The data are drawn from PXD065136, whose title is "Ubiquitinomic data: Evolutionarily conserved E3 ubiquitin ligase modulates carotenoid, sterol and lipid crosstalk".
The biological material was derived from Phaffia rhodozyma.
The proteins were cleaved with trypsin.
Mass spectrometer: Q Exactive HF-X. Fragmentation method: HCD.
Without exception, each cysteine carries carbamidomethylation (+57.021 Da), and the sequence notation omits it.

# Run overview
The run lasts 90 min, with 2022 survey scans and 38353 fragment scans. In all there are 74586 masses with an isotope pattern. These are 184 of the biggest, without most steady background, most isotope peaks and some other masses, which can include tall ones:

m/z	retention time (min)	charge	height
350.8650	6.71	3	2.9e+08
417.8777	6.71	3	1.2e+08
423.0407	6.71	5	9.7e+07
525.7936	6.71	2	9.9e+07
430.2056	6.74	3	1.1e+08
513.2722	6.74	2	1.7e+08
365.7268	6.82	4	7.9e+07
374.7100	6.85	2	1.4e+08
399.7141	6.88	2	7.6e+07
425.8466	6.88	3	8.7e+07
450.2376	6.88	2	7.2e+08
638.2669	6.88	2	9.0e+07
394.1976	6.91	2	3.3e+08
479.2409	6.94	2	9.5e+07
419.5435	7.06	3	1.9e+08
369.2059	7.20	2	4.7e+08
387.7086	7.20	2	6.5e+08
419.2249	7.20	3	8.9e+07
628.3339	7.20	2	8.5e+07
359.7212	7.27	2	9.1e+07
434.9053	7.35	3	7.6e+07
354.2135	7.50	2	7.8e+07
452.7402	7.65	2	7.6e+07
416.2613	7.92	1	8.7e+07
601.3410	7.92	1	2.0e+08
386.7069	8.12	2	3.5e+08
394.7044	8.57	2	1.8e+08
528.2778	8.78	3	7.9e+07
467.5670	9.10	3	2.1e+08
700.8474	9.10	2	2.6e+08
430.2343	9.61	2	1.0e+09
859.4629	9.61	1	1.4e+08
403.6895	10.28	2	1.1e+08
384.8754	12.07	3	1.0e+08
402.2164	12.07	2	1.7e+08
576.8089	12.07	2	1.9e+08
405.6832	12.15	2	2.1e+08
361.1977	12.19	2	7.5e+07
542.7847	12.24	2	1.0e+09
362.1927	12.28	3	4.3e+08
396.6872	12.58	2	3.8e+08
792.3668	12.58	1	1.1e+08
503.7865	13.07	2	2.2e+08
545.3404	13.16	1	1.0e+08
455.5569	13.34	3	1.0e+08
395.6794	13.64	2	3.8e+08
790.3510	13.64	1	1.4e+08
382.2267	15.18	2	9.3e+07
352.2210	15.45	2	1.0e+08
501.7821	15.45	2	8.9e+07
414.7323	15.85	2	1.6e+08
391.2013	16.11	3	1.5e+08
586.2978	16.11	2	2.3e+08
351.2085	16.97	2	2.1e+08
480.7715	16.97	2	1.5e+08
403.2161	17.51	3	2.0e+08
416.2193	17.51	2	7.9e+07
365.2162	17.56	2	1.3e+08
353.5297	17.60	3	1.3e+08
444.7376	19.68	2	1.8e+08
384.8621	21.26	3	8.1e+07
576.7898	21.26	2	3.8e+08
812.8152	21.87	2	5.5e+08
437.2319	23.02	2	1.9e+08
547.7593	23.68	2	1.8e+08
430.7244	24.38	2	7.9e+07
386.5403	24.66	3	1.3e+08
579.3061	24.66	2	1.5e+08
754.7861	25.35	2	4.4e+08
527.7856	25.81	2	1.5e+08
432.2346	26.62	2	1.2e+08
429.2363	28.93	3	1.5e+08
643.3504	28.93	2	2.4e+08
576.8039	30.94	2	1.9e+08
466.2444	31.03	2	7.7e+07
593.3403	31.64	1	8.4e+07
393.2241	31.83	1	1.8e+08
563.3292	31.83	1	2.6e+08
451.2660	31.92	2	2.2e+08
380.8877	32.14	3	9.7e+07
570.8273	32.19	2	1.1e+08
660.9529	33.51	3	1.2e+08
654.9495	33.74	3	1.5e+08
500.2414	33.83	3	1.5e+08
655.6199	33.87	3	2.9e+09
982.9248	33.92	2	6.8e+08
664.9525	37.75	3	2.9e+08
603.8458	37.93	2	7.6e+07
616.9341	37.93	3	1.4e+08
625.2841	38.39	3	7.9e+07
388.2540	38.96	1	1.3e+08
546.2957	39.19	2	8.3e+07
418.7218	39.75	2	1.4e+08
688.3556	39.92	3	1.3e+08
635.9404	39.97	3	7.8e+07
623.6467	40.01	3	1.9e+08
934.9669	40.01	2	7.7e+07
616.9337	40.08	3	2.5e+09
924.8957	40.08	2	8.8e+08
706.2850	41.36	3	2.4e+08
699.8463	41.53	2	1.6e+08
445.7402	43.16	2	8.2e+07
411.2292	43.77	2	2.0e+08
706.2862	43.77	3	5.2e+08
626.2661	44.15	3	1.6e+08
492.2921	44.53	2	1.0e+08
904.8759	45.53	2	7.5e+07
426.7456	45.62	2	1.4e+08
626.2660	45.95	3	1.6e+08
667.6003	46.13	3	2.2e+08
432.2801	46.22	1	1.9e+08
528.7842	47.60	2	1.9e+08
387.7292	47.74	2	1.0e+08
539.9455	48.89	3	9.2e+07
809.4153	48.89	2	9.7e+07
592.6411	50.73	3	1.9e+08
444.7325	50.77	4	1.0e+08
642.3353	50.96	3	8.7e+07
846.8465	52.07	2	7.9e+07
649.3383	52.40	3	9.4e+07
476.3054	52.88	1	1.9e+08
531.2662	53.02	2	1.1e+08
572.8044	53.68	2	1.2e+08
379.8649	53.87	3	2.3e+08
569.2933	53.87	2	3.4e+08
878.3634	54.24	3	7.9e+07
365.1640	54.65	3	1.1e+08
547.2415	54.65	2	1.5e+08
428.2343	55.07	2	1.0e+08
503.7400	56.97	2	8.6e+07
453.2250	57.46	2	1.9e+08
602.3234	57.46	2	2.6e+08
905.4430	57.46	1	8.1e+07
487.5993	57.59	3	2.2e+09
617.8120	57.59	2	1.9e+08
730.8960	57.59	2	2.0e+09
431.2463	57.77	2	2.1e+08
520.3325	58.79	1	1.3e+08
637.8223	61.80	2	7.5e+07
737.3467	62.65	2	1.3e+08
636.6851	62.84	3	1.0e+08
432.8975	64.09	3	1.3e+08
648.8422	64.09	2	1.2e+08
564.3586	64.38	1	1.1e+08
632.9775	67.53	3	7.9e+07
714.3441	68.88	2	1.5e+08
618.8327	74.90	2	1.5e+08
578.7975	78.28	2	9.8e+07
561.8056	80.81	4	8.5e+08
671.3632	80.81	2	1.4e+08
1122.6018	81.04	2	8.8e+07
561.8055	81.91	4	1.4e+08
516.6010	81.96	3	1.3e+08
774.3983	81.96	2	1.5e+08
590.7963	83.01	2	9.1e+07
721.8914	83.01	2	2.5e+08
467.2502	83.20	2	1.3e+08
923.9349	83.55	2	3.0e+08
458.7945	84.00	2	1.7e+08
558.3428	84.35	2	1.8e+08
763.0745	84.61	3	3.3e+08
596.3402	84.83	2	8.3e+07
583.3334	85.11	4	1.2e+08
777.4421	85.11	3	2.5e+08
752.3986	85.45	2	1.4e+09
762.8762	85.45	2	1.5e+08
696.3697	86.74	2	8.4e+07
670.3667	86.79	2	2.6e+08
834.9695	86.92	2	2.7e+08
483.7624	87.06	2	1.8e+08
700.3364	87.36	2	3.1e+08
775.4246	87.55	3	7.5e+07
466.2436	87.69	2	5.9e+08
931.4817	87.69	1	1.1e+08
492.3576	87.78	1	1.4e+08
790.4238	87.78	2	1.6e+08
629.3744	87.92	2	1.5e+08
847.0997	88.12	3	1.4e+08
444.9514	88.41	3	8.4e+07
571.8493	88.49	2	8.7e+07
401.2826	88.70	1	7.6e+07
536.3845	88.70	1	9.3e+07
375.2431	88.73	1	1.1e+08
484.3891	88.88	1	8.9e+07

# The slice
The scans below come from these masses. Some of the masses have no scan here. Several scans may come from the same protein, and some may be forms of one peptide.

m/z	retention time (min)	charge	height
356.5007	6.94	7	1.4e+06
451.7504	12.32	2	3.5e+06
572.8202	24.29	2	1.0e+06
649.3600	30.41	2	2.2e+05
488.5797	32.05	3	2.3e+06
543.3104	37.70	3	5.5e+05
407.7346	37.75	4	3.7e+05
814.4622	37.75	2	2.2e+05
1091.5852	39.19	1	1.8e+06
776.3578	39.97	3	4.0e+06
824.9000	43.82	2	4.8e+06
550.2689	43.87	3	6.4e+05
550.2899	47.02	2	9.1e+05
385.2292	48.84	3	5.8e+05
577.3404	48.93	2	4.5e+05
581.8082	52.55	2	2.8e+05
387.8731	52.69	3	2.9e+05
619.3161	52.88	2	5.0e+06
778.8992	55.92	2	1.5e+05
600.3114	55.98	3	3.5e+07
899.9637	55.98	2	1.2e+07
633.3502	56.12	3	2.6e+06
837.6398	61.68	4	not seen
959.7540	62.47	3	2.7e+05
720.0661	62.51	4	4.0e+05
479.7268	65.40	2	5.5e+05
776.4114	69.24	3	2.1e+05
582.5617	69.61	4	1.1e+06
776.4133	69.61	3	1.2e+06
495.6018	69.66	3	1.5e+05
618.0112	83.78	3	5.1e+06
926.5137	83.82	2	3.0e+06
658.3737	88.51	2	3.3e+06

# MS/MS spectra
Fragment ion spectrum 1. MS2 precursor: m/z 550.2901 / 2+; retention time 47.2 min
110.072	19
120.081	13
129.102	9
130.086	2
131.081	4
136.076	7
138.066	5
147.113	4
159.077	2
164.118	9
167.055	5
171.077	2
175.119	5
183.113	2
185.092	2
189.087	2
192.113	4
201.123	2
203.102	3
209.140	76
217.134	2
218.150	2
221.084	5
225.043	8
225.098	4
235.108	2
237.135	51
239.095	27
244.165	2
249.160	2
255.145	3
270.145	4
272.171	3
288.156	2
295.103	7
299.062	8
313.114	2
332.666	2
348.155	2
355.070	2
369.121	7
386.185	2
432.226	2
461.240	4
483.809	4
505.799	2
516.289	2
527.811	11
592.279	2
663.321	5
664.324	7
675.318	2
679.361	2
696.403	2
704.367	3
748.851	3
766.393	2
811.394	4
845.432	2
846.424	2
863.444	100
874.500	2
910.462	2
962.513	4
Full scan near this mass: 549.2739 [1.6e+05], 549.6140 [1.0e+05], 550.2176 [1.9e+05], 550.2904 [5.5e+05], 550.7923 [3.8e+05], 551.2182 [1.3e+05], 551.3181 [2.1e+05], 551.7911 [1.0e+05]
Candidates:
1. HVPSYLMPR	99%
Source protein: ATP-dependent RNA helicase DBP9 (A0A0F7SLI6, Phaffia rhodozyma)
Fragment assignments: imm. H at 110.072 | imm. Y at 136.076 | y1 at 175.119 | internal-PS at 185.092 | a2 at 209.140 | b2 at 237.135 | y2-NH3 at 255.145 | y2 at 272.171 | internal-PSY at 348.155 | y3-NH3 at 386.185 | y7^2+ at 432.226 | internal-PSYL at 461.240 | internal-PSYLM at 592.279 | y5 at 679.361 | y6 at 766.393 | y7-H2O at 845.432 | y7-NH3 at 846.424 | y7 at 863.444 | y8 at 962.513

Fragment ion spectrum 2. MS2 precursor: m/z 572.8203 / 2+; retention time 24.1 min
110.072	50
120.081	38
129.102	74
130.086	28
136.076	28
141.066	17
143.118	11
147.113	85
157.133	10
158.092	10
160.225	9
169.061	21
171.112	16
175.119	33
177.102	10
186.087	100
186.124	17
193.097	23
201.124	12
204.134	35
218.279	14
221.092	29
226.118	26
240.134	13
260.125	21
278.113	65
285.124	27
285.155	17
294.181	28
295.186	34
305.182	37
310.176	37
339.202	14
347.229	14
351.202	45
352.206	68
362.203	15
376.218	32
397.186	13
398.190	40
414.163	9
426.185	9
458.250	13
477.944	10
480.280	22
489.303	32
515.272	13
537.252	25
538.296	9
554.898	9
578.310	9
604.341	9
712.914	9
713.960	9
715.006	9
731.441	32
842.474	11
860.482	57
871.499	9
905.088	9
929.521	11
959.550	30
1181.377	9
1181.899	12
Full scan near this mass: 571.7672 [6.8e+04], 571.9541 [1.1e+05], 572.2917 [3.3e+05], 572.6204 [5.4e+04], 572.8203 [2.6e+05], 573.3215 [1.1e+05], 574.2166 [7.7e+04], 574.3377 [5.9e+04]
Candidates:
1. ANVEK[GG]LATGK	99%
Source protein: UspA (A0A0F7ST77, Phaffia rhodozyma)
Fragment assignments: y1-H2O at 129.102 | y1-NH3 at 130.086 | y1 at 147.113 | a2 at 158.092 | b2-NH3 at 169.061 | b2 at 186.087 | y2-H2O at 186.124 | y2 at 204.134 | b3 at 285.155 | y3 at 305.182 | y4 at 376.218 | y8^2+ at 480.280 | y5 at 489.303 | y6 at 731.441 | y7-H2O at 842.474 | y7 at 860.482 | y8 at 959.550

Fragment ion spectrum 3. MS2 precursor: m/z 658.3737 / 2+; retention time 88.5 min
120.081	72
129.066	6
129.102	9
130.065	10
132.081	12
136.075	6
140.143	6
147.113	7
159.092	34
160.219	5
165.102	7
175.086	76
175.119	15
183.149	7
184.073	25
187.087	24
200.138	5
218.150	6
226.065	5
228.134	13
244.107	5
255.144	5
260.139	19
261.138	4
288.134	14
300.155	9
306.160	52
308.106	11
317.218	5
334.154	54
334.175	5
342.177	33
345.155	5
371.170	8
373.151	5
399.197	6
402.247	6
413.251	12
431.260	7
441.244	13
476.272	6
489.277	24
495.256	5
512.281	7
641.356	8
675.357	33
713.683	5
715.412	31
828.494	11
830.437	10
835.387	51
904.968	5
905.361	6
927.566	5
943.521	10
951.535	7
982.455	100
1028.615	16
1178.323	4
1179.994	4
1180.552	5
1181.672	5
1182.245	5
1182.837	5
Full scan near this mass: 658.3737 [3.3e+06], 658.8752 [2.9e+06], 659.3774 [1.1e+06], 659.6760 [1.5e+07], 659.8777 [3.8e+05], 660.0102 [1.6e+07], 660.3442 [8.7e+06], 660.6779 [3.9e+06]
Candidates:
1. TWTVLPFGLGPK	90%
Source protein: Predicted steroid reductase (A0A0F7SIA8, Phaffia rhodozyma)
Fragment assignments: imm. F at 120.081 | y1-H2O at 129.102 | y1 at 147.113 | imm. W at 159.092 | internal-GLG at 228.134 | a2 at 260.139 | b2 at 288.134 | b3-H2O at 371.170 | y7 at 715.412 | y8 at 828.494 | y9 at 927.566 | y10 at 1028.615

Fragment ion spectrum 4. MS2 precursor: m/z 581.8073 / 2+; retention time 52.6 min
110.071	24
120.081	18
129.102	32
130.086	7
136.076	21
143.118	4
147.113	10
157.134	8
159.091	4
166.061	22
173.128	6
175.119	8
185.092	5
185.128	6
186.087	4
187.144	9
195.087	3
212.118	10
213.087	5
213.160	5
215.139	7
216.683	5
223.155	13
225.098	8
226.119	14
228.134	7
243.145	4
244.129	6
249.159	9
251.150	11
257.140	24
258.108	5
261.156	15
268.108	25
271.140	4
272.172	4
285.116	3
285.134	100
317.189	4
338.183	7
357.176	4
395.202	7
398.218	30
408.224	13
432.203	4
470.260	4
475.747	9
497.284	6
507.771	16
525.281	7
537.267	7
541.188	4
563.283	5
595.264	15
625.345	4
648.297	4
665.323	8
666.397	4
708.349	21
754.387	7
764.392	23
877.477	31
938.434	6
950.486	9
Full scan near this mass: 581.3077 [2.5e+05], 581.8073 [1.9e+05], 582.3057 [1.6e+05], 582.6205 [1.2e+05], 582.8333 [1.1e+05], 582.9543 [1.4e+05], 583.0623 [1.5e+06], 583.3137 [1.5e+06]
Candidates:
1. FHIVQEFNK via the M+1 peak	99%
Source protein: ATP-dependent RNA helicase DBP9 (A0A0F7SLI6, Phaffia rhodozyma)
Fragment assignments: imm. H at 110.071 | imm. F at 120.081 | y1-H2O at 129.102 | y1-NH3 at 130.086 | y1 at 147.113 | internal-IV at 213.160 | internal-HI-CO at 223.155 | internal-VQ at 228.134 | y2-H2O at 243.145 | y2-NH3 at 244.129 | internal-HI at 251.150 | a2 at 257.140 | internal-QE at 258.108 | y2 at 261.156 | b2 at 285.134 | internal-VQE at 357.176 | b3 at 398.218 | y3 at 408.224 | internal-IVQE at 470.260 | b4 at 497.284 | y8^2+ at 507.771 | y4 at 537.267 | b5 at 625.345 | y5-NH3 at 648.297 | y5 at 665.323 | b6 at 754.387 | y6 at 764.392 | y7 at 877.477

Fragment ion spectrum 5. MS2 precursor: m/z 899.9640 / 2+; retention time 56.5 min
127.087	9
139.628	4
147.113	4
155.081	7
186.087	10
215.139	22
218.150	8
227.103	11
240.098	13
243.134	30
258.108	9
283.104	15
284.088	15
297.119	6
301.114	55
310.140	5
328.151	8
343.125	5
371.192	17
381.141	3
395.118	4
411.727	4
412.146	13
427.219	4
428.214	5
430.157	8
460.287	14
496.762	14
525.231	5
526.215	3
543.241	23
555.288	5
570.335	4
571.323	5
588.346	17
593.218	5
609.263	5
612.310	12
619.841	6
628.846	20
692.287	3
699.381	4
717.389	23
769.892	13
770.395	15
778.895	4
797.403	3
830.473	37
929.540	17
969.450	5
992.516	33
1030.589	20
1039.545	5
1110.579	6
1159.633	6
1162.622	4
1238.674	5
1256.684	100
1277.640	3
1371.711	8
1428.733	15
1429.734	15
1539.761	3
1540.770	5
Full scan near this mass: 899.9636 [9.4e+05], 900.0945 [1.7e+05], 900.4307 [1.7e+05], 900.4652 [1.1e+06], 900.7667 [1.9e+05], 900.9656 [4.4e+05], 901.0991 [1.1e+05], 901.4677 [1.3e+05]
Candidates:
1. IEQGDPETVLEQK[GG]AK	99%
Source protein: UspA (A0A0F7ST77, Phaffia rhodozyma)
Fragment assignments: y1 at 147.113 | internal-QG at 186.087 | a2 at 215.139 | y2 at 218.150 | internal-PE at 227.103 | internal-EQ-H2O at 240.098 | b2 at 243.134 | internal-EQ at 258.108 | internal-QGD at 301.114 | internal-PET-H2O at 310.140 | internal-PET at 328.151 | b3 at 371.192 | internal-PETV at 427.219 | b4 at 428.214 | internal-EQGD at 430.157 | y3 at 460.287 | b5-H2O at 525.231 | b5-NH3 at 526.215 | b5 at 543.241 | y4-H2O at 570.335 | y4-NH3 at 571.323 | y4 at 588.346 | y10-H2O^2+ at 619.841 | y10^2+ at 628.846 | y5-H2O at 699.381 | y5 at 717.389 | y13-H2O^2+ at 769.892 | y13-H2O^2+ 13C at 770.395 | y13^2+ at 778.895 | y6 at 830.473 | y7 at 929.540 | b9 at 969.450 | y8 at 1030.589 | y9 at 1159.633 | y10-H2O at 1238.674 | y10 at 1256.684 | y11 at 1371.711 | y12 at 1428.733 | y12 13C at 1429.734 | y13-NH3 at 1539.761 | y13-NH3 13C at 1540.770

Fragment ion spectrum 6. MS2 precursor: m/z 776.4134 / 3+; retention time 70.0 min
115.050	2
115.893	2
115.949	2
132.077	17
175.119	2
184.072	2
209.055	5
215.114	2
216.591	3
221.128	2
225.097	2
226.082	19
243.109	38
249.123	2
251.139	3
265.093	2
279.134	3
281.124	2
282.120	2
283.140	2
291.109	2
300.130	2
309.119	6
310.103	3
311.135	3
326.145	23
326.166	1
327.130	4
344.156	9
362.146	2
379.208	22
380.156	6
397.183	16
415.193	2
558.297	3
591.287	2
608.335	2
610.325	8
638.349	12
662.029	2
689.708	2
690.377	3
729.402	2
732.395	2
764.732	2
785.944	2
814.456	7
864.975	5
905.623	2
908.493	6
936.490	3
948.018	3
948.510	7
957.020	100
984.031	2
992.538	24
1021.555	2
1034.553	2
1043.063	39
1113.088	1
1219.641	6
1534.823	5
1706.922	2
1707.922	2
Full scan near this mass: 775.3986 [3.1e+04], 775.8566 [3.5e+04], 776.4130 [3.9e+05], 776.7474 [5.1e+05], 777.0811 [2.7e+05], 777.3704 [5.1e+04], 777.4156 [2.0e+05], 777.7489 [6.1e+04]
Candidates:
1. NQTAPSTGLK[GG]LNIQRPDFGR	99%
Source protein: UspA (A0A0F7ST77, Phaffia rhodozyma)
Fragment assignments: y1 at 175.119 | a2 at 215.114 | b2-H2O at 225.097 | b2-NH3 at 226.082 | b2 at 243.109 | b3-H2O at 326.145 | b3-NH3 at 327.130 | b3 at 344.156 | y3 at 379.208 | b4-H2O at 397.183 | b4 at 415.193 | y5 at 591.287 | y10^2+ at 608.335 | y17^3+ at 662.029 | y11^2+ at 729.402 | y12^2+ at 785.944 | y13^2+ at 814.456 | y14^2+ at 864.975 | y15^2+ at 908.493 | y16-H2O^2+ at 948.018 | y16-NH3^2+ at 948.510 | y16^2+ at 957.020 | y17-NH3^2+ at 984.031 | y17^2+ at 992.538 | y18-NH3^2+ at 1034.553 | y18^2+ at 1043.063

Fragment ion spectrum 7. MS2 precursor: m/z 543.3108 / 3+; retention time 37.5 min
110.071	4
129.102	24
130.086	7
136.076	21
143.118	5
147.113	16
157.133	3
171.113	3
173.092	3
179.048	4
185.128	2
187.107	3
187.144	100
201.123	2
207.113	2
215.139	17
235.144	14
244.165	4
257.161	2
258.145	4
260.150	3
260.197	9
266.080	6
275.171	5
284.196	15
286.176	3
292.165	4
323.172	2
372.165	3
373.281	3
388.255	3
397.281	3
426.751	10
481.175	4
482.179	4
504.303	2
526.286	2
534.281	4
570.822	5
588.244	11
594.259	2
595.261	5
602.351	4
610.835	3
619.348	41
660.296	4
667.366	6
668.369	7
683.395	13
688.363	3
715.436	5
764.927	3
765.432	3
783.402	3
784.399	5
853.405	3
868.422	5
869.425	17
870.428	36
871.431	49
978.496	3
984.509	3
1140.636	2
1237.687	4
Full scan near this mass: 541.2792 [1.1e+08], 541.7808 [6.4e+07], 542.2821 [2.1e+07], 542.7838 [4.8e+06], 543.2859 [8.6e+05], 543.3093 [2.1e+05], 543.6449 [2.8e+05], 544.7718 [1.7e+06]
Candidates:
1. VYKPPK[GG]LNNEAIK	99%
Source protein: UspA (A0A0F7ST77, Phaffia rhodozyma)
Fragment assignments: y1-H2O at 129.102 | y1-NH3 at 130.086 | imm. Y at 136.076 | y1 at 147.113 | a2 at 235.144 | y2 at 260.197 | y9^2+ at 570.822 | y10-NH3^2+ at 610.835 | y10^2+ at 619.348 | y11^2+ at 683.395 | y6 at 688.363 | y12^2+ at 764.927 | y12^2+ 13C at 765.432 | y9 at 1140.636 | y10 at 1237.687

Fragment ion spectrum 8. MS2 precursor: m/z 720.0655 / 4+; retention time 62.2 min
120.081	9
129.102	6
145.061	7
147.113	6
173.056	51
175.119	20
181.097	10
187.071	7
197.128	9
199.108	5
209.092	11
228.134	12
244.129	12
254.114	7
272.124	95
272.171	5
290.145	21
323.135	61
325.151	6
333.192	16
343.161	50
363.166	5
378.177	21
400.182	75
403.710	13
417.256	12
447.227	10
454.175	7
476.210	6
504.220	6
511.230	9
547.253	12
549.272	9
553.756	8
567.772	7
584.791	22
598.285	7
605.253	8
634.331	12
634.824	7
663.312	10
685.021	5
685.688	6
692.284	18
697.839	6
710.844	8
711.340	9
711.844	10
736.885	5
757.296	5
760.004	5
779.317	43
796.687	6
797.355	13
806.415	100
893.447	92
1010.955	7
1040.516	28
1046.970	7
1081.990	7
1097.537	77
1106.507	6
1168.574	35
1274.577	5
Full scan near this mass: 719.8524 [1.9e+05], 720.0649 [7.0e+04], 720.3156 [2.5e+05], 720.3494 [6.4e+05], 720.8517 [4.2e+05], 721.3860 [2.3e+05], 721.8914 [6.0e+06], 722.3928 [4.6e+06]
Candidates:
1. EPNMQDAADIEREEDLK[GG]SSEADDR	90%
Source protein: UspA (A0A0F7ST77, Phaffia rhodozyma)
Fragment assignments: y1 at 175.119 | a2 at 199.108 | b2-H2O at 209.092 | y2 at 290.145 | b3-H2O at 323.135 | b4-H2O at 454.175 | y4 at 476.210 | y8^2+ at 511.230 | y9^2+ at 567.772 | y5 at 605.253 | y6 at 692.284 | y19^3+ at 760.004 | y7 at 779.317 | y16^2+ at 1010.955 | y18^2+ at 1081.990

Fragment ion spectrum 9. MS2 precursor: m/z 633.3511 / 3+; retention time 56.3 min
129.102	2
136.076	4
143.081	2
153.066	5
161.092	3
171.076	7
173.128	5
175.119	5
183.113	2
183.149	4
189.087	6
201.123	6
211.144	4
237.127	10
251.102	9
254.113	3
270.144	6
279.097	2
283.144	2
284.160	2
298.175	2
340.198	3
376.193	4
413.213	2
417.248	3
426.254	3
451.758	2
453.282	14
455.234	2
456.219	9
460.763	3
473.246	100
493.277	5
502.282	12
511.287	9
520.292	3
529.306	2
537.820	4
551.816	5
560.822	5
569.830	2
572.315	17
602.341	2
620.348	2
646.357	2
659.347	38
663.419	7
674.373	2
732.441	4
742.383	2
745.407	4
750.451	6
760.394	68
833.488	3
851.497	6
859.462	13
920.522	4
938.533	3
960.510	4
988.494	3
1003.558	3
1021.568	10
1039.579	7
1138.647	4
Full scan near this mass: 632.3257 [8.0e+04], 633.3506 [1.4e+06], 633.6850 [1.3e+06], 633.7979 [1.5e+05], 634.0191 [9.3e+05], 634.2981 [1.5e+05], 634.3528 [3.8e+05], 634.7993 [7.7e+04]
Candidates:
1. K[GG]PLPLSTSTVTSVPSNR	95%
Source protein: UspA (A0A0F7ST77, Phaffia rhodozyma)
Fragment assignments: internal-ST-CO at 161.092 | internal-ST-H2O at 171.076 | internal-LS-CO at 173.128 | y1 at 175.119 | internal-LS-H2O at 183.113 | internal-PL-CO at 183.149 | internal-ST at 189.087 | internal-LS at 201.123 | internal-PL at 211.144 | y4^2+ at 237.127 | internal-SVP at 284.160 | internal-PLS at 298.175 | b2 at 340.198 | y3 at 376.193 | b7-H2O^2+ at 417.248 | b7^2+ at 426.254 | b3 at 453.282 | y4-H2O at 455.234 | y4-NH3 at 456.219 | b8-H2O^2+ at 460.763 | y4 at 473.246 | b9-H2O^2+ at 511.287 | b9^2+ at 520.292 | b10-H2O^2+ at 560.822 | b10^2+ at 569.830 | y5 at 572.315 | b11^2+ at 620.348 | y6 at 659.347 | b5 at 663.419 | b6-H2O at 732.441 | y7-H2O at 742.383 | b6 at 750.451 | y7 at 760.394 | b7-H2O at 833.488 | b7 at 851.497 | y8 at 859.462 | b8-H2O at 920.522 | b8 at 938.533 | y9 at 960.510 | b9-H2O at 1021.568 | b9 at 1039.579 | b10 at 1138.647

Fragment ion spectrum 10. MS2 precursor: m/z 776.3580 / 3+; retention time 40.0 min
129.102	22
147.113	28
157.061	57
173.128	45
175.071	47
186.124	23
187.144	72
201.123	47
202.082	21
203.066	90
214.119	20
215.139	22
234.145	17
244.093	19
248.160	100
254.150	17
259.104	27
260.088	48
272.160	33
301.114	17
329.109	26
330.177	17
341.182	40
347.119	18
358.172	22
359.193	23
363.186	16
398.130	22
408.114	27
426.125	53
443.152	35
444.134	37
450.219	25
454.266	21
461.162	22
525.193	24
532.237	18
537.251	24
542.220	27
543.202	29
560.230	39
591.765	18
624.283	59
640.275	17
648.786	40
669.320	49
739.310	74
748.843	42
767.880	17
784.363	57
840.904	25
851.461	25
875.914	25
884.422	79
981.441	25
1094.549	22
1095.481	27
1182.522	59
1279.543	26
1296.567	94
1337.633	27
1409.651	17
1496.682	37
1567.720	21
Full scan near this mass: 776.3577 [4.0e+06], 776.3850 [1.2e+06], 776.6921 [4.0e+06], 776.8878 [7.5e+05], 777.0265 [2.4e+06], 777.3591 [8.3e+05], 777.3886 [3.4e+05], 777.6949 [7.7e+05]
Candidates:
1. SDGSNVSLASINSNK[GG]DSSSDTK	99%
Source protein: UspA (A0A0F7ST77, Phaffia rhodozyma)
Fragment assignments: y1-H2O at 129.102 | y1 at 147.113 | internal-SL-CO at 173.128 | a2 at 175.071 | internal-NV-CO at 186.124 | internal-SL at 201.123 | internal-SN at 202.082 | b2 at 203.066 | internal-NV at 214.119 | y2 at 248.160 | internal-SLA-H2O at 254.150 | internal-GSN at 259.104 | b3 at 260.088 | internal-SLA at 272.160 | b4-H2O at 329.109 | internal-K[GG]D-CO at 330.177 | b4 at 347.119 | internal-K[GG]D at 358.172 | internal-SLAS at 359.193 | y3 at 363.186 | b5-H2O at 443.152 | b5-NH3 at 444.134 | y4 at 450.219 | b5 at 461.162 | a6 at 532.237 | y5 at 537.251 | b6-H2O at 542.220 | b6-NH3 at 543.202 | b6 at 560.230 | y10^2+ at 591.765 | y6 at 624.283 | y11-NH3^2+ at 640.275 | y11^2+ at 648.786 | y7 at 739.310 | y13^2+ at 748.843 | y14^2+ at 784.363 | y15^2+ at 840.904 | y16-NH3^2+ at 875.914 | y16^2+ at 884.422 | y8 at 981.441 | y9 at 1095.481 | y10 at 1182.522 | y11-NH3 at 1279.543 | y11 at 1296.567 | y12 at 1409.651 | y13 at 1496.682 | y14 at 1567.720

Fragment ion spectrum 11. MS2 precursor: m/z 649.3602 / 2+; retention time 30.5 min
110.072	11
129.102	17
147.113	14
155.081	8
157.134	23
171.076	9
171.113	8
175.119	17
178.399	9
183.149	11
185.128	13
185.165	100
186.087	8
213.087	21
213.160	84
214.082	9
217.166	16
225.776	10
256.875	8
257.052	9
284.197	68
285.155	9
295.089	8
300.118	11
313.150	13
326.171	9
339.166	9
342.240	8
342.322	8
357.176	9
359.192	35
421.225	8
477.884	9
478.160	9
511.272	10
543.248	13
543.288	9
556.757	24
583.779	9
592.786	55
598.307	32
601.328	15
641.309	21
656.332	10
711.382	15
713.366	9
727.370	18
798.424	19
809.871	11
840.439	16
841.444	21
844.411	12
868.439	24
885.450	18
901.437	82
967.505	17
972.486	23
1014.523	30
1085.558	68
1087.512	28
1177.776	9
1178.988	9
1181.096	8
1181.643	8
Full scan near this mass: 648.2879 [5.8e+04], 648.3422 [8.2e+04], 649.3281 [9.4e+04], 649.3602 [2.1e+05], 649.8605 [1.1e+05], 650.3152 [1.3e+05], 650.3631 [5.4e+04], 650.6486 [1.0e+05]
Candidates:
1. LVALGDQK[GG]PDK	99%
Source protein: UspA (A0A0F7ST77, Phaffia rhodozyma)
Fragment assignments: y1-H2O at 129.102 | y1 at 147.113 | internal-AL-CO at 157.134 | internal-VA at 171.113 | internal-AL at 185.128 | a2 at 185.165 | internal-PD at 213.087 | b2 at 213.160 | b3 at 284.197 | internal-ALGD at 357.176 | y3 at 359.192 | internal-GDQK[GG] at 543.248 | y9^2+ at 543.288 | y4 at 601.328 | y5-H2O at 711.382 | y6 at 844.411 | y7 at 901.437 | y8 at 1014.523 | y9 at 1085.558

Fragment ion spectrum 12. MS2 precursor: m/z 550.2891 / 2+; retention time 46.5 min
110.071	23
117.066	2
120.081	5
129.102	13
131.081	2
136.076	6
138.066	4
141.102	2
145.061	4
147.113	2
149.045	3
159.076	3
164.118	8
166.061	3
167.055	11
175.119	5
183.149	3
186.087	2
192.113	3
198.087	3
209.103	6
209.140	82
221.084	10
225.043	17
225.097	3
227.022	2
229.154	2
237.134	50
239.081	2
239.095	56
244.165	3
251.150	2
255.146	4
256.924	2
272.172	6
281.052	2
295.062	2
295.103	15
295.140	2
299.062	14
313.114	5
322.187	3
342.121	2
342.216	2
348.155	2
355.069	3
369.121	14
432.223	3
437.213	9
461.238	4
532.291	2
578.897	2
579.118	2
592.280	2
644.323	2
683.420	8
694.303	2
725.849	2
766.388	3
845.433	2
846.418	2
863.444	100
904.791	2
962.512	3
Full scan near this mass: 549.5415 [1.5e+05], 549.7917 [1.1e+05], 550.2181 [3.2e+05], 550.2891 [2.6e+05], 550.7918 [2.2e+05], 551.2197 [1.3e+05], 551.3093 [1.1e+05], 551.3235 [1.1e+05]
Same precursor as scan 1. Recurring here: that scan's b2, y1, y2, y6, y7, y7^2+ and y8.
Candidates:
1. HVPSYLMPR	99%
Source protein: ATP-dependent RNA helicase DBP9 (A0A0F7SLI6, Phaffia rhodozyma)
Fragment assignments: imm. H at 110.071 | imm. Y at 136.076 | y1 at 175.119 | a2 at 209.140 | b2 at 237.134 | y2-NH3 at 255.146 | y2 at 272.172 | internal-PSY at 348.155 | y7^2+ at 432.223 | internal-PSYL at 461.238 | internal-PSYLM at 592.280 | y6 at 766.388 | y7-H2O at 845.433 | y7-NH3 at 846.418 | y7 at 863.444 | y8 at 962.512

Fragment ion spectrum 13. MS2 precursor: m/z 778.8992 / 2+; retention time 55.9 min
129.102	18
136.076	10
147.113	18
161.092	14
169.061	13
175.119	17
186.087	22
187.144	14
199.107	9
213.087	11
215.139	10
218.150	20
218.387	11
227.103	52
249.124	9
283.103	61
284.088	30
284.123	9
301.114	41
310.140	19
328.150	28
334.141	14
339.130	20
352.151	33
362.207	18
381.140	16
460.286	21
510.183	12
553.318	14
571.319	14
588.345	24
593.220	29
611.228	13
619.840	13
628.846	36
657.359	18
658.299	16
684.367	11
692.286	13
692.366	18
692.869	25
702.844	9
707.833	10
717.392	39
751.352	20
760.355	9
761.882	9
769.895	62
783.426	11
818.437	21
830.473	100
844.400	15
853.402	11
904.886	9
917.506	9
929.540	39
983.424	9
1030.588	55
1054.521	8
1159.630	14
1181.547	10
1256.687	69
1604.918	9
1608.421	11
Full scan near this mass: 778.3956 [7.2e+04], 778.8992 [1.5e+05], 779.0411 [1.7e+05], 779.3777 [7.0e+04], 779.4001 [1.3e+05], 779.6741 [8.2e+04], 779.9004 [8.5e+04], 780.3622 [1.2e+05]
Against scan 5, the neutral mass is about 242.13 Da lighter. Shared peaks include scan 5's y4, y5, y6, y7, y8, y9, y10 and y10^2+. Shifted by that mass: scan 5's b4 to 186.087 (b2 here), b5 to 301.114 (b3 here).
Candidates:
1. QGDPETVLEQK[GG]AK	99%
Source protein: UspA (A0A0F7ST77, Phaffia rhodozyma)
Fragment assignments: y1-H2O at 129.102 | y1 at 147.113 | b2-NH3 at 169.061 | b2 at 186.087 | internal-PE-CO at 199.107 | internal-DP at 213.087 | y2 at 218.150 | internal-PE at 227.103 | b3-H2O at 283.103 | b3-NH3 at 284.088 | b3 at 301.114 | internal-PET-H2O at 310.140 | internal-PET at 328.150 | b4-NH3 at 381.140 | y3 at 460.286 | b5-NH3 at 510.183 | y4-NH3 at 571.319 | y4 at 588.345 | b6-NH3 at 611.228 | y10-H2O^2+ at 619.840 | y10^2+ at 628.846 | y5 at 717.392 | p-H2O^2+ at 769.895 | y6 at 830.473 | y7 at 929.540 | y8 at 1030.588 | y9 at 1159.630 | y10 at 1256.687

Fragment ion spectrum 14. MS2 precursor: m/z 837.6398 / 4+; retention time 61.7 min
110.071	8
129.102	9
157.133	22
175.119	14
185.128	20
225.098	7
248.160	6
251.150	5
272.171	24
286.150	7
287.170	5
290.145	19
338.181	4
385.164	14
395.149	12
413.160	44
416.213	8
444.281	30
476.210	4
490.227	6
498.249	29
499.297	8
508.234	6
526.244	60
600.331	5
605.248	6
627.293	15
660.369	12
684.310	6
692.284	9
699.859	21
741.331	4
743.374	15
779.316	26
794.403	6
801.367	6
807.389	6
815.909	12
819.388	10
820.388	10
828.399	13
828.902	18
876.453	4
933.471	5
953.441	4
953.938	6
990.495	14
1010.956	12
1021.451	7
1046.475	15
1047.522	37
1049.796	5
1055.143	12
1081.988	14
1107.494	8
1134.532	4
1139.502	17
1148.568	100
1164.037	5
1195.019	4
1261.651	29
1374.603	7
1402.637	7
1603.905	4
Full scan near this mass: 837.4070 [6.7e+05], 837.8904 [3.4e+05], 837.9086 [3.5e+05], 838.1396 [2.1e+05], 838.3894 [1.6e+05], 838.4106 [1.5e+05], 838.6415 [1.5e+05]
Relative to scan 8, the neutral mass is about 470.30 Da heavier. The peaks in common include scan 8's y1, y2, y4, y5, y6, y7, y16^2+ and y18^2+.
Candidates:
1. LATGKEPNMQDAADIEREEDLK[GG]SSEADDR	99%
Source protein: UspA (A0A0F7ST77, Phaffia rhodozyma)
Fragment assignments: a2 at 157.133 | y1 at 175.119 | b2 at 185.128 | internal-TGK at 287.170 | y2 at 290.145 | internal-TGKE at 416.213 | y4 at 476.210 | b6 at 600.331 | y5 at 605.248 | y6 at 692.284 | y7 at 779.316 | b8-NH3 at 794.403 | y15^2+ at 953.441 | y15^2+ 13C at 953.938 | y16^2+ at 1010.956 | y8 at 1021.451 | y17^2+ at 1046.475 | y27^3+ at 1055.143 | y18^2+ at 1081.988 | b20^2+ at 1107.494 | y9 at 1134.532 | y19^2+ at 1139.502 | b21^2+ at 1164.037 | y20-NH3^2+ at 1195.019 | y23^2+ at 1374.603

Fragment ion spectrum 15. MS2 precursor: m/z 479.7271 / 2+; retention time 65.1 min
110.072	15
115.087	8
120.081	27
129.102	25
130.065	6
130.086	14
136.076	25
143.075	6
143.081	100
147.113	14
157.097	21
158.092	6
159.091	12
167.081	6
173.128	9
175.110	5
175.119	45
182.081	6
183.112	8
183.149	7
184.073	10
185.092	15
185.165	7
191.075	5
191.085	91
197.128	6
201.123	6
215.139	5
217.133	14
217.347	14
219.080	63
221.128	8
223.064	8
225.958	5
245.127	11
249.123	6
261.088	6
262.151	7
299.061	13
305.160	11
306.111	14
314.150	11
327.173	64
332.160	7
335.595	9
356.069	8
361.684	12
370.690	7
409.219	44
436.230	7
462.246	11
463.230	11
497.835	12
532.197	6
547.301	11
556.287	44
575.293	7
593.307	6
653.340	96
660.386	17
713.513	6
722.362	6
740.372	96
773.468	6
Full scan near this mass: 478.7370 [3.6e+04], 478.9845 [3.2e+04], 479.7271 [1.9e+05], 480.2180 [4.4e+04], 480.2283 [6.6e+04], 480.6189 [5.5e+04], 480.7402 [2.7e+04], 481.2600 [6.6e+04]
Candidates:
1. SMSPFFSR	99%
Source protein: UspA (A0A0F7ST77, Phaffia rhodozyma)
Fragment assignments: imm. F at 120.081 | internal-SP-CO at 157.097 | y1-NH3 at 158.092 | internal-SP-H2O at 167.081 | y1 at 175.119 | internal-SP at 185.092 | a2 at 191.085 | b2 at 219.080 | y2-NH3 at 245.127 | y2 at 262.151 | b3 at 306.111 | internal-SPF-H2O at 314.150 | y5^2+ at 327.173 | internal-SPF at 332.160 | y6-H2O^2+ at 361.684 | y6^2+ at 370.690 | y3 at 409.219 | y4 at 556.287 | y5 at 653.340 | y6-H2O at 722.362 | y6 at 740.372

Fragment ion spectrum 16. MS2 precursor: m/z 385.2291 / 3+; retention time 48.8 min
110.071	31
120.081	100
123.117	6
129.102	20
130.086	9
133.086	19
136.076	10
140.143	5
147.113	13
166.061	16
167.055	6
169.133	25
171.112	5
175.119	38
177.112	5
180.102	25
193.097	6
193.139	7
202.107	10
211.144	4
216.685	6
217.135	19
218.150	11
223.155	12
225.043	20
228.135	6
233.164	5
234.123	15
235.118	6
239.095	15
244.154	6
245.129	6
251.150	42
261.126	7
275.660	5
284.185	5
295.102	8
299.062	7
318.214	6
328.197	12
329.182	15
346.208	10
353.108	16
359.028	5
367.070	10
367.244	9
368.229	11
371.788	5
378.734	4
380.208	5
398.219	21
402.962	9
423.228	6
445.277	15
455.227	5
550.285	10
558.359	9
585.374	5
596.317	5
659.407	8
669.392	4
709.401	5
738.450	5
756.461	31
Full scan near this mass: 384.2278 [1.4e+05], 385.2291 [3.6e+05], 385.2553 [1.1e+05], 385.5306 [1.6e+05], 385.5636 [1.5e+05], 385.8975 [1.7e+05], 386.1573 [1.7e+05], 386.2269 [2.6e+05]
Candidates:
1. FLHPTLVQAK	99%
Source protein: ATP-dependent RNA helicase DBP9 (A0A0F7SLI6, Phaffia rhodozyma)
Fragment assignments: imm. H at 110.071 | imm. F at 120.081 | y1-H2O at 129.102 | y1-NH3 at 130.086 | y1 at 147.113 | y2 at 218.150 | a2 at 233.164 | y3-H2O at 328.197 | y3-NH3 at 329.182 | y3 at 346.208 | y7^2+ at 378.734 | b3-H2O at 380.208 | b3 at 398.219 | y4 at 445.277 | y5 at 558.359 | b5 at 596.317 | y6 at 659.407 | b6 at 709.401 | y7-H2O at 738.450 | y7 at 756.461

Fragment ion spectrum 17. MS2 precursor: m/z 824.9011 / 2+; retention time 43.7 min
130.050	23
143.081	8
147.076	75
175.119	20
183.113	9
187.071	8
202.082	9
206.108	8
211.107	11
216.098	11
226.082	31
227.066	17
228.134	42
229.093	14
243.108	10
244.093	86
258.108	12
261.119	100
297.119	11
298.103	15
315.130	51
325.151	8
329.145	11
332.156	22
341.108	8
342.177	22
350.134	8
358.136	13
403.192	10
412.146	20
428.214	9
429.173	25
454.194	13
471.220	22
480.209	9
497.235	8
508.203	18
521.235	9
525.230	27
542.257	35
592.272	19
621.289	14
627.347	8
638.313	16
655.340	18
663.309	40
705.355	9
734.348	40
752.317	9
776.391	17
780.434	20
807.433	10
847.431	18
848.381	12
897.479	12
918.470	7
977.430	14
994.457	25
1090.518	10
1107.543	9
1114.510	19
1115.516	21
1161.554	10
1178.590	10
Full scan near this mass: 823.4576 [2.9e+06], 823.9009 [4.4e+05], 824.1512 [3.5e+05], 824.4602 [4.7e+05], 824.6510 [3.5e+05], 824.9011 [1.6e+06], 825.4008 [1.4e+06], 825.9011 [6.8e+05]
Candidates:
1. LNNEAIK[GG]YDAAANQ	99%
Source protein: UspA (A0A0F7ST77, Phaffia rhodozyma)
Fragment assignments: y1-NH3 at 130.050 | internal-AA at 143.081 | y1 at 147.076 | internal-DA at 187.071 | b2-NH3 at 211.107 | b2 at 228.134 | internal-NN at 229.093 | y2-H2O at 243.108 | y2-NH3 at 244.093 | internal-DAA at 258.108 | y2 at 261.119 | y3-NH3 at 315.130 | b3-NH3 at 325.151 | internal-DAAA at 329.145 | y3 at 332.156 | b3 at 342.177 | internal-YDA at 350.134 | internal-NNE at 358.136 | y4 at 403.192 | internal-NEAI at 428.214 | internal-NNEA at 429.173 | b4-NH3 at 454.194 | b4 at 471.220 | internal-K[GG]YD at 521.235 | b5-NH3 at 525.230 | b5 at 542.257 | internal-K[GG]YDA at 592.272 | a6 at 627.347 | b6-NH3 at 638.313 | b6 at 655.340 | y7 at 752.317 | b7 at 897.479 | y8-NH3 at 977.430 | y8 at 994.457 | y9-NH3 at 1090.518 | y9 at 1107.543 | y10-NH3 at 1161.554

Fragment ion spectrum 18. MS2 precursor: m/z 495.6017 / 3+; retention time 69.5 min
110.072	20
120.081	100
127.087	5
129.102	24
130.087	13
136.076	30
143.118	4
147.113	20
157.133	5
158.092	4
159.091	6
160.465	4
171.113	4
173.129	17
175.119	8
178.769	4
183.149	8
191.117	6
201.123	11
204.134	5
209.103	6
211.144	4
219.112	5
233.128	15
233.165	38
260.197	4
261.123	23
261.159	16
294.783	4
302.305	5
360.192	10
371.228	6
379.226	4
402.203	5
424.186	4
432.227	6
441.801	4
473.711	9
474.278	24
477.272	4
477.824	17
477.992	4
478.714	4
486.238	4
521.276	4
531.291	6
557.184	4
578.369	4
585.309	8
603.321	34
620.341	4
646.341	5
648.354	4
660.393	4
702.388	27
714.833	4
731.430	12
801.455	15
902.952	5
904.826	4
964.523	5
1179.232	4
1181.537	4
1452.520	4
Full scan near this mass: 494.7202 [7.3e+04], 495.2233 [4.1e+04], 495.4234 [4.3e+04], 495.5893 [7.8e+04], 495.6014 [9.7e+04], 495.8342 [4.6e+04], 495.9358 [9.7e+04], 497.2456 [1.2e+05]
Candidates:
1. FLYPYVVEGK[GG]R	99%
Source protein: Uncharacterized conserved protein (A0A0F7SUR2, Phaffia rhodozyma)
Fragment assignments: imm. F at 120.081 | imm. Y at 136.076 | y1-NH3 at 158.092 | y1 at 175.119 | internal-YP-CO at 233.128 | a2 at 233.165 | internal-YP at 261.123 | b2 at 261.159 | internal-PYV at 360.192 | internal-YPY at 424.186 | y3 at 474.278 | b4 at 521.276 | y8^2+ at 531.291 | y4-H2O at 585.309 | y4 at 603.321 | y5 at 702.388 | y6 at 801.455 | y7 at 964.523

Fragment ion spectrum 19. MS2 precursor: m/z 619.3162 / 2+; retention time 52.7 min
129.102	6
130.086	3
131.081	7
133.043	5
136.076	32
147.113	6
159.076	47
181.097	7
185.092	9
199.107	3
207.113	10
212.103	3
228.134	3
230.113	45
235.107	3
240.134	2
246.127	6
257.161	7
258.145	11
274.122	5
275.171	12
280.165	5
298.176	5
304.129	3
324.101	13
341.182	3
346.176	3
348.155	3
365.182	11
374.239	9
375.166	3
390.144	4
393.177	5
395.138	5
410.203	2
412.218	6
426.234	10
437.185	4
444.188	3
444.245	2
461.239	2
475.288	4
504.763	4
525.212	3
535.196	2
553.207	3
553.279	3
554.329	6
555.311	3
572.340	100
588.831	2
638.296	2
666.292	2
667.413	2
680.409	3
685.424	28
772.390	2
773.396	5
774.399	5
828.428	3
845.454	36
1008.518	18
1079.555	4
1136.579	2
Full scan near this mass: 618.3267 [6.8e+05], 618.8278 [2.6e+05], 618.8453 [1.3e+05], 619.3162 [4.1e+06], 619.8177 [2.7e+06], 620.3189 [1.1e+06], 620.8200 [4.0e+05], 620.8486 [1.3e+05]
Candidates:
1. TGAYCIPTVQK	99%
Source protein: ATP-dependent RNA helicase DBP9 (A0A0F7SLI6, Phaffia rhodozyma)
Fragment assignments: y1-H2O at 129.102 | y1-NH3 at 130.086 | a2 at 131.081 | imm. C(cam) at 133.043 | imm. Y at 136.076 | y1 at 147.113 | b2 at 159.076 | internal-PT-H2O at 181.097 | internal-PT at 199.107 | internal-AY-CO at 207.113 | b3-H2O at 212.103 | internal-VQ at 228.134 | b3 at 230.113 | internal-AY at 235.107 | internal-CI-CO at 246.127 | y2-H2O at 257.161 | y2-NH3 at 258.145 | internal-CI at 274.122 | y2 at 275.171 | internal-PTV-H2O at 280.165 | internal-PTV at 298.176 | internal-YC at 324.101 | a4 at 365.182 | y3 at 374.239 | b4-H2O at 375.166 | b4 at 393.177 | internal-AYC at 395.138 | internal-PTVQ at 426.234 | internal-YCI at 437.185 | y4 at 475.288 | y8^2+ at 504.763 | a5 at 525.212 | b5-H2O at 535.196 | b5 at 553.207 | y5-H2O at 554.329 | y5-NH3 at 555.311 | y5 at 572.340 | a6 at 638.296 | b6 at 666.292 | y6-H2O at 667.413 | y6 at 685.424 | y7-NH3 at 828.428 | y7 at 845.454 | y8 at 1008.518 | y9 at 1079.555 | y10 at 1136.579

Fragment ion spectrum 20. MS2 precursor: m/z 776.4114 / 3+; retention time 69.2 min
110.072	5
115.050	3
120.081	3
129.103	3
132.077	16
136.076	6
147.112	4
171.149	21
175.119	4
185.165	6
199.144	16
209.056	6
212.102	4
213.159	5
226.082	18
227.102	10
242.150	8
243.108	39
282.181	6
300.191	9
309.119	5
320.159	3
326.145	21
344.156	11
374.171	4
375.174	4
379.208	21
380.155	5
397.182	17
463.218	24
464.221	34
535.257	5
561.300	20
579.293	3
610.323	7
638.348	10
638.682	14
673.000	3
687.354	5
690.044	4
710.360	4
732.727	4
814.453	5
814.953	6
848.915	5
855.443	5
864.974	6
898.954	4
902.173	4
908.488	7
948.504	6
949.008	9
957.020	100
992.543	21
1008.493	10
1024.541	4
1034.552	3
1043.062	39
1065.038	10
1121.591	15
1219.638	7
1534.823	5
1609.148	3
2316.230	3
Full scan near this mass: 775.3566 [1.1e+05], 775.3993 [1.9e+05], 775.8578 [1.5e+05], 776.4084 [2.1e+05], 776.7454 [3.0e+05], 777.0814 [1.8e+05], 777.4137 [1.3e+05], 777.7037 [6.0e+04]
Same precursor as scan 6. Recurring here: that scan's y1, y3, y13^2+, y14^2+, y15^2+, y16^2+, y17^2+ and y18^2+.
Candidates:
1. NQTAPSTGLK[GG]LNIQRPDFGR	90%
Source protein: UspA (A0A0F7ST77, Phaffia rhodozyma)
Fragment assignments: imm. F at 120.081 | y1 at 175.119 | b2-NH3 at 226.082 | internal-IQ at 242.150 | b2 at 243.108 | b3-H2O at 326.145 | b3 at 344.156 | y3 at 379.208 | b4-H2O at 397.182 | y13^2+ at 814.453 | y13^2+ 13C at 814.953 | y14^2+ at 864.974 | y15^2+ at 908.488 | y16-NH3^2+ at 948.504 | y16-NH3^2+ 13C at 949.008 | y16^2+ at 957.020 | y17^2+ at 992.543 | y18-NH3^2+ at 1034.552 | y18^2+ at 1043.062

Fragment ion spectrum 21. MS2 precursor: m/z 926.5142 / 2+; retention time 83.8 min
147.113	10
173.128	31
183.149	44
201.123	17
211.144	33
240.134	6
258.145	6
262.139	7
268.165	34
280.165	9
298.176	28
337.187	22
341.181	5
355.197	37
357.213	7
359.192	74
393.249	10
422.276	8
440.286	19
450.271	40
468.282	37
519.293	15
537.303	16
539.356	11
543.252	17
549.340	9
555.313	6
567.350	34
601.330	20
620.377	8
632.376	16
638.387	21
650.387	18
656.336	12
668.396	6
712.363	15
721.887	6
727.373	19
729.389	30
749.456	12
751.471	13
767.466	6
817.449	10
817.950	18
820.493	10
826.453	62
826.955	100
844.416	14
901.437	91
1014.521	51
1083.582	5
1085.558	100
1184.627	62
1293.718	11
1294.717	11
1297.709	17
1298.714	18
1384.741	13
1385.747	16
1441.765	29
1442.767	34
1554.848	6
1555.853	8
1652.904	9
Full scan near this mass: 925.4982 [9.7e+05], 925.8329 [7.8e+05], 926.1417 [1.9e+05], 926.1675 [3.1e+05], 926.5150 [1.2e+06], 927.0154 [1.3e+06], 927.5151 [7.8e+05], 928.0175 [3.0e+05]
Compared with scan 11, this peptide measures about 554.31 Da heavier. The peaks in common include that scan's y1, y3, y4, y6, y7, y8 and y9. Moved by the same mass: scan 11's b2 to 767.466 (b8 here).
Candidates:
1. SLPLGSLVALGDQK[GG]PDK	99%
Source protein: UspA (A0A0F7ST77, Phaffia rhodozyma)
Fragment assignments: y1 at 147.113 | a2 at 173.128 | internal-LP-CO at 183.149 | b2 at 201.123 | internal-LP at 211.144 | internal-LGS-H2O at 240.134 | internal-LGS at 258.145 | y2 at 262.139 | internal-PLG at 268.165 | b3-H2O at 280.165 | b3 at 298.176 | y3-H2O at 341.181 | internal-PLGS at 355.197 | internal-GSLV at 357.213 | y3 at 359.192 | b4-H2O at 393.249 | a5 at 440.286 | b5-H2O at 450.271 | b5 at 468.282 | b6-H2O at 537.303 | internal-GDQK[GG] at 543.252 | b6 at 555.313 | internal-PLGSLV at 567.350 | y4 at 601.330 | b7-H2O at 650.387 | b7 at 668.396 | y5-NH3 at 712.363 | y5 at 729.389 | b8-H2O at 749.456 | b8 at 767.466 | y15-H2O^2+ at 817.449 | y15-H2O^2+ 13C at 817.950 | b9-H2O at 820.493 | y15^2+ at 826.453 | y15^2+ 13C at 826.955 | y6 at 844.416 | y7 at 901.437 | y8 at 1014.521 | y9 at 1085.558 | y10 at 1184.627 | y11 at 1297.709 | y11 13C at 1298.714 | y12 at 1384.741 | y12 13C at 1385.747 | y13 at 1441.765 | y13 13C at 1442.767 | y14 at 1554.848 | y14 13C at 1555.853

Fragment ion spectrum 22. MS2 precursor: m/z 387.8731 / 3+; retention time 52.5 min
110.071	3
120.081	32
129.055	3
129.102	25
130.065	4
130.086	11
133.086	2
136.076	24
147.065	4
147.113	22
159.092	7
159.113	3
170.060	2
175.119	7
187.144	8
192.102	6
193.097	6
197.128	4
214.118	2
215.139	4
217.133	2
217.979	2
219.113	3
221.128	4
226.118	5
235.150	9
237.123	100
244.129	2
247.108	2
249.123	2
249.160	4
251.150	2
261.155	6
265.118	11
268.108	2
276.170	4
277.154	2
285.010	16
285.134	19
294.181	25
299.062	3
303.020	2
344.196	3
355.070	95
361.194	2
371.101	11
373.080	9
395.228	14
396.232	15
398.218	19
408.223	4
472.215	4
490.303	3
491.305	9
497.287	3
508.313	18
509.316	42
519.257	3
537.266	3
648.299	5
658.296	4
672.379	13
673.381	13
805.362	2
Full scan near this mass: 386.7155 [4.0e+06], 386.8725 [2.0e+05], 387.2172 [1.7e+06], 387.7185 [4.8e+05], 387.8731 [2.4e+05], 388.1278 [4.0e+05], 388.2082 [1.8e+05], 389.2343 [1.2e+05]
Candidates:
1. FHIVQEFNK	99%
Source protein: ATP-dependent RNA helicase DBP9 (A0A0F7SLI6, Phaffia rhodozyma)
Fragment assignments: imm. H at 110.071 | imm. F at 120.081 | y1-H2O at 129.102 | y1-NH3 at 130.086 | y1 at 147.113 | y2-NH3 at 244.129 | y2 at 261.155 | b2 at 285.134 | b3 at 398.218 | y3 at 408.223 | b4 at 497.287 | y4-H2O at 519.257 | y4 at 537.266 | y5-NH3 at 648.299

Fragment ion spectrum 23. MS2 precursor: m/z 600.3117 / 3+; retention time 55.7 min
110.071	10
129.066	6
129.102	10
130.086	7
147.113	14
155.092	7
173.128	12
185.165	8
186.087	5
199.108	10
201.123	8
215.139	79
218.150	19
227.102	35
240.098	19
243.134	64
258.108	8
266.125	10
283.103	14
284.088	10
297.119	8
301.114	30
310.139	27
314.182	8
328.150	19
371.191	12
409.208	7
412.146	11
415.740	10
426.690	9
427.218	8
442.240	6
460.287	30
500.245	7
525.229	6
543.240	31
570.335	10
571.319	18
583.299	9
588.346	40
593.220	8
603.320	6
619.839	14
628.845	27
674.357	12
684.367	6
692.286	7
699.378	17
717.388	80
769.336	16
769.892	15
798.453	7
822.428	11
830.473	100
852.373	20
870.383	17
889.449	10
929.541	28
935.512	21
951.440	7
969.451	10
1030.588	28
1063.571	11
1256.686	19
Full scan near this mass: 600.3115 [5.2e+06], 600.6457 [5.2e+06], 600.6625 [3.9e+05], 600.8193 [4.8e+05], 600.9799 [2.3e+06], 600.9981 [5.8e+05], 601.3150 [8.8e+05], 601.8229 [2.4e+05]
Same neutral mass as scan 5, in a different charge state. Recurring here: scan 5's y3, y4, y5, y6, y7, y8, y10 and y10^2+.
Candidates:
1. IEQGDPETVLEQK[GG]AK	99%
Source protein: UspA (A0A0F7ST77, Phaffia rhodozyma)
Fragment assignments: y1-H2O at 129.102 | y1-NH3 at 130.086 | y1 at 147.113 | internal-QG at 186.087 | internal-PE-CO at 199.108 | y2-NH3 at 201.123 | a2 at 215.139 | y2 at 218.150 | internal-PE at 227.102 | internal-EQ-H2O at 240.098 | b2 at 243.134 | internal-EQ at 258.108 | internal-QGD at 301.114 | internal-PET-H2O at 310.139 | internal-K[GG]A at 314.182 | internal-PET at 328.150 | b3 at 371.191 | y6^2+ at 415.740 | internal-PETV at 427.218 | internal-QK[GG]A at 442.240 | y3 at 460.287 | internal-EQK[GG] at 500.245 | b5-H2O at 525.229 | b5 at 543.240 | y4-H2O at 570.335 | y4-NH3 at 571.319 | y4 at 588.346 | y10-H2O^2+ at 619.839 | y10^2+ at 628.845 | y5-H2O at 699.378 | y5 at 717.388 | b7 at 769.336 | y13-H2O^2+ at 769.892 | y6 at 830.473 | b8-H2O at 852.373 | b8 at 870.383 | y7 at 929.541 | b9-H2O at 951.440 | b9 at 969.451 | y8 at 1030.588 | y10 at 1256.686

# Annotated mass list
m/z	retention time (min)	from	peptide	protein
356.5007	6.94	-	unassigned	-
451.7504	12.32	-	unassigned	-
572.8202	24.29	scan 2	ANVEK[GG]LATGK	UspA (A0A0F7ST77)
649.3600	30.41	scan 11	LVALGDQK[GG]PDK	UspA (A0A0F7ST77)
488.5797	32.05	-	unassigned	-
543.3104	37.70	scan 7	VYKPPK[GG]LNNEAIK	UspA (A0A0F7ST77)
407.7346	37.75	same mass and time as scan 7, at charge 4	VYKPPK[GG]LNNEAIK	UspA (A0A0F7ST77)
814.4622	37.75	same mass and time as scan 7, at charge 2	VYKPPK[GG]LNNEAIK	UspA (A0A0F7ST77)
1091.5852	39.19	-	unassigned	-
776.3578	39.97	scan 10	SDGSNVSLASINSNK[GG]DSSSDTK	UspA (A0A0F7ST77)
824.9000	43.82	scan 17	LNNEAIK[GG]YDAAANQ	UspA (A0A0F7ST77)
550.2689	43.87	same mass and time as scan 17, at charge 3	LNNEAIK[GG]YDAAANQ	UspA (A0A0F7ST77)
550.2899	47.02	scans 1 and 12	HVPSYLMPR	ATP-dependent RNA helicase DBP9 (A0A0F7SLI6)
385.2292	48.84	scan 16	FLHPTLVQAK	ATP-dependent RNA helicase DBP9 (A0A0F7SLI6)
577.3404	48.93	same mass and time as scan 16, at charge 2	FLHPTLVQAK	ATP-dependent RNA helicase DBP9 (A0A0F7SLI6)
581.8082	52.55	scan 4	FHIVQEFNK via the M+1 peak	ATP-dependent RNA helicase DBP9 (A0A0F7SLI6)
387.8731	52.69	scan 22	FHIVQEFNK	ATP-dependent RNA helicase DBP9 (A0A0F7SLI6)
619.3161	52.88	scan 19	TGAYCIPTVQK	ATP-dependent RNA helicase DBP9 (A0A0F7SLI6)
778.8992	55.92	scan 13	QGDPETVLEQK[GG]AK	UspA (A0A0F7ST77)
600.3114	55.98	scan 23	IEQGDPETVLEQK[GG]AK	UspA (A0A0F7ST77)
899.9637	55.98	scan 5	IEQGDPETVLEQK[GG]AK	UspA (A0A0F7ST77)
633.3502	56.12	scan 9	K[GG]PLPLSTSTVTSVPSNR	UspA (A0A0F7ST77)
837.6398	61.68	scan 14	LATGKEPNMQDAADIEREEDLK[GG]SSEADDR	UspA (A0A0F7ST77)
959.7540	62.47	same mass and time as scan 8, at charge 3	EPNMQDAADIEREEDLK[GG]SSEADDR	UspA (A0A0F7ST77)
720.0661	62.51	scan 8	EPNMQDAADIEREEDLK[GG]SSEADDR	UspA (A0A0F7ST77)
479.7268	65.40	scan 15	SMSPFFSR	UspA (A0A0F7ST77)
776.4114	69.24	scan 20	NQTAPSTGLK[GG]LNIQRPDFGR	UspA (A0A0F7ST77)
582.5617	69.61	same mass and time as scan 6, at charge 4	NQTAPSTGLK[GG]LNIQRPDFGR	UspA (A0A0F7ST77)
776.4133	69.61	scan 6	NQTAPSTGLK[GG]LNIQRPDFGR	UspA (A0A0F7ST77)
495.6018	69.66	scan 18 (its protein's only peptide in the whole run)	FLYPYVVEGK[GG]R	Uncharacterized conserved protein (A0A0F7SUR2) (rests on one peptide)
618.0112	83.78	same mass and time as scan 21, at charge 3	SLPLGSLVALGDQK[GG]PDK	UspA (A0A0F7ST77)
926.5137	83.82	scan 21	SLPLGSLVALGDQK[GG]PDK	UspA (A0A0F7ST77)
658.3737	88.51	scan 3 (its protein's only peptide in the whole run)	TWTVLPFGLGPK	Predicted steroid reductase (A0A0F7SIA8) (rests on one peptide)

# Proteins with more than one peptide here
- Scans 1, 4, 12, 16, 19 and 22: 4 peptides of ATP-dependent RNA helicase DBP9 (A0A0F7SLI6, Phaffia rhodozyma). These scans cover residues 30-39, 61-71, 304-312 and 579-587 of its 674 residues.
- Scans 2, 5, 6, 7, 8, 9, 10, 11, 13, 14, 15, 17, 20, 21 and 23: 13 peptides of UspA (A0A0F7ST77, Phaffia rhodozyma). These scans cover residues 58-74, 254-290, 299-320, 394-401, 530-549, 556-570 and 745-778 of its 786 residues.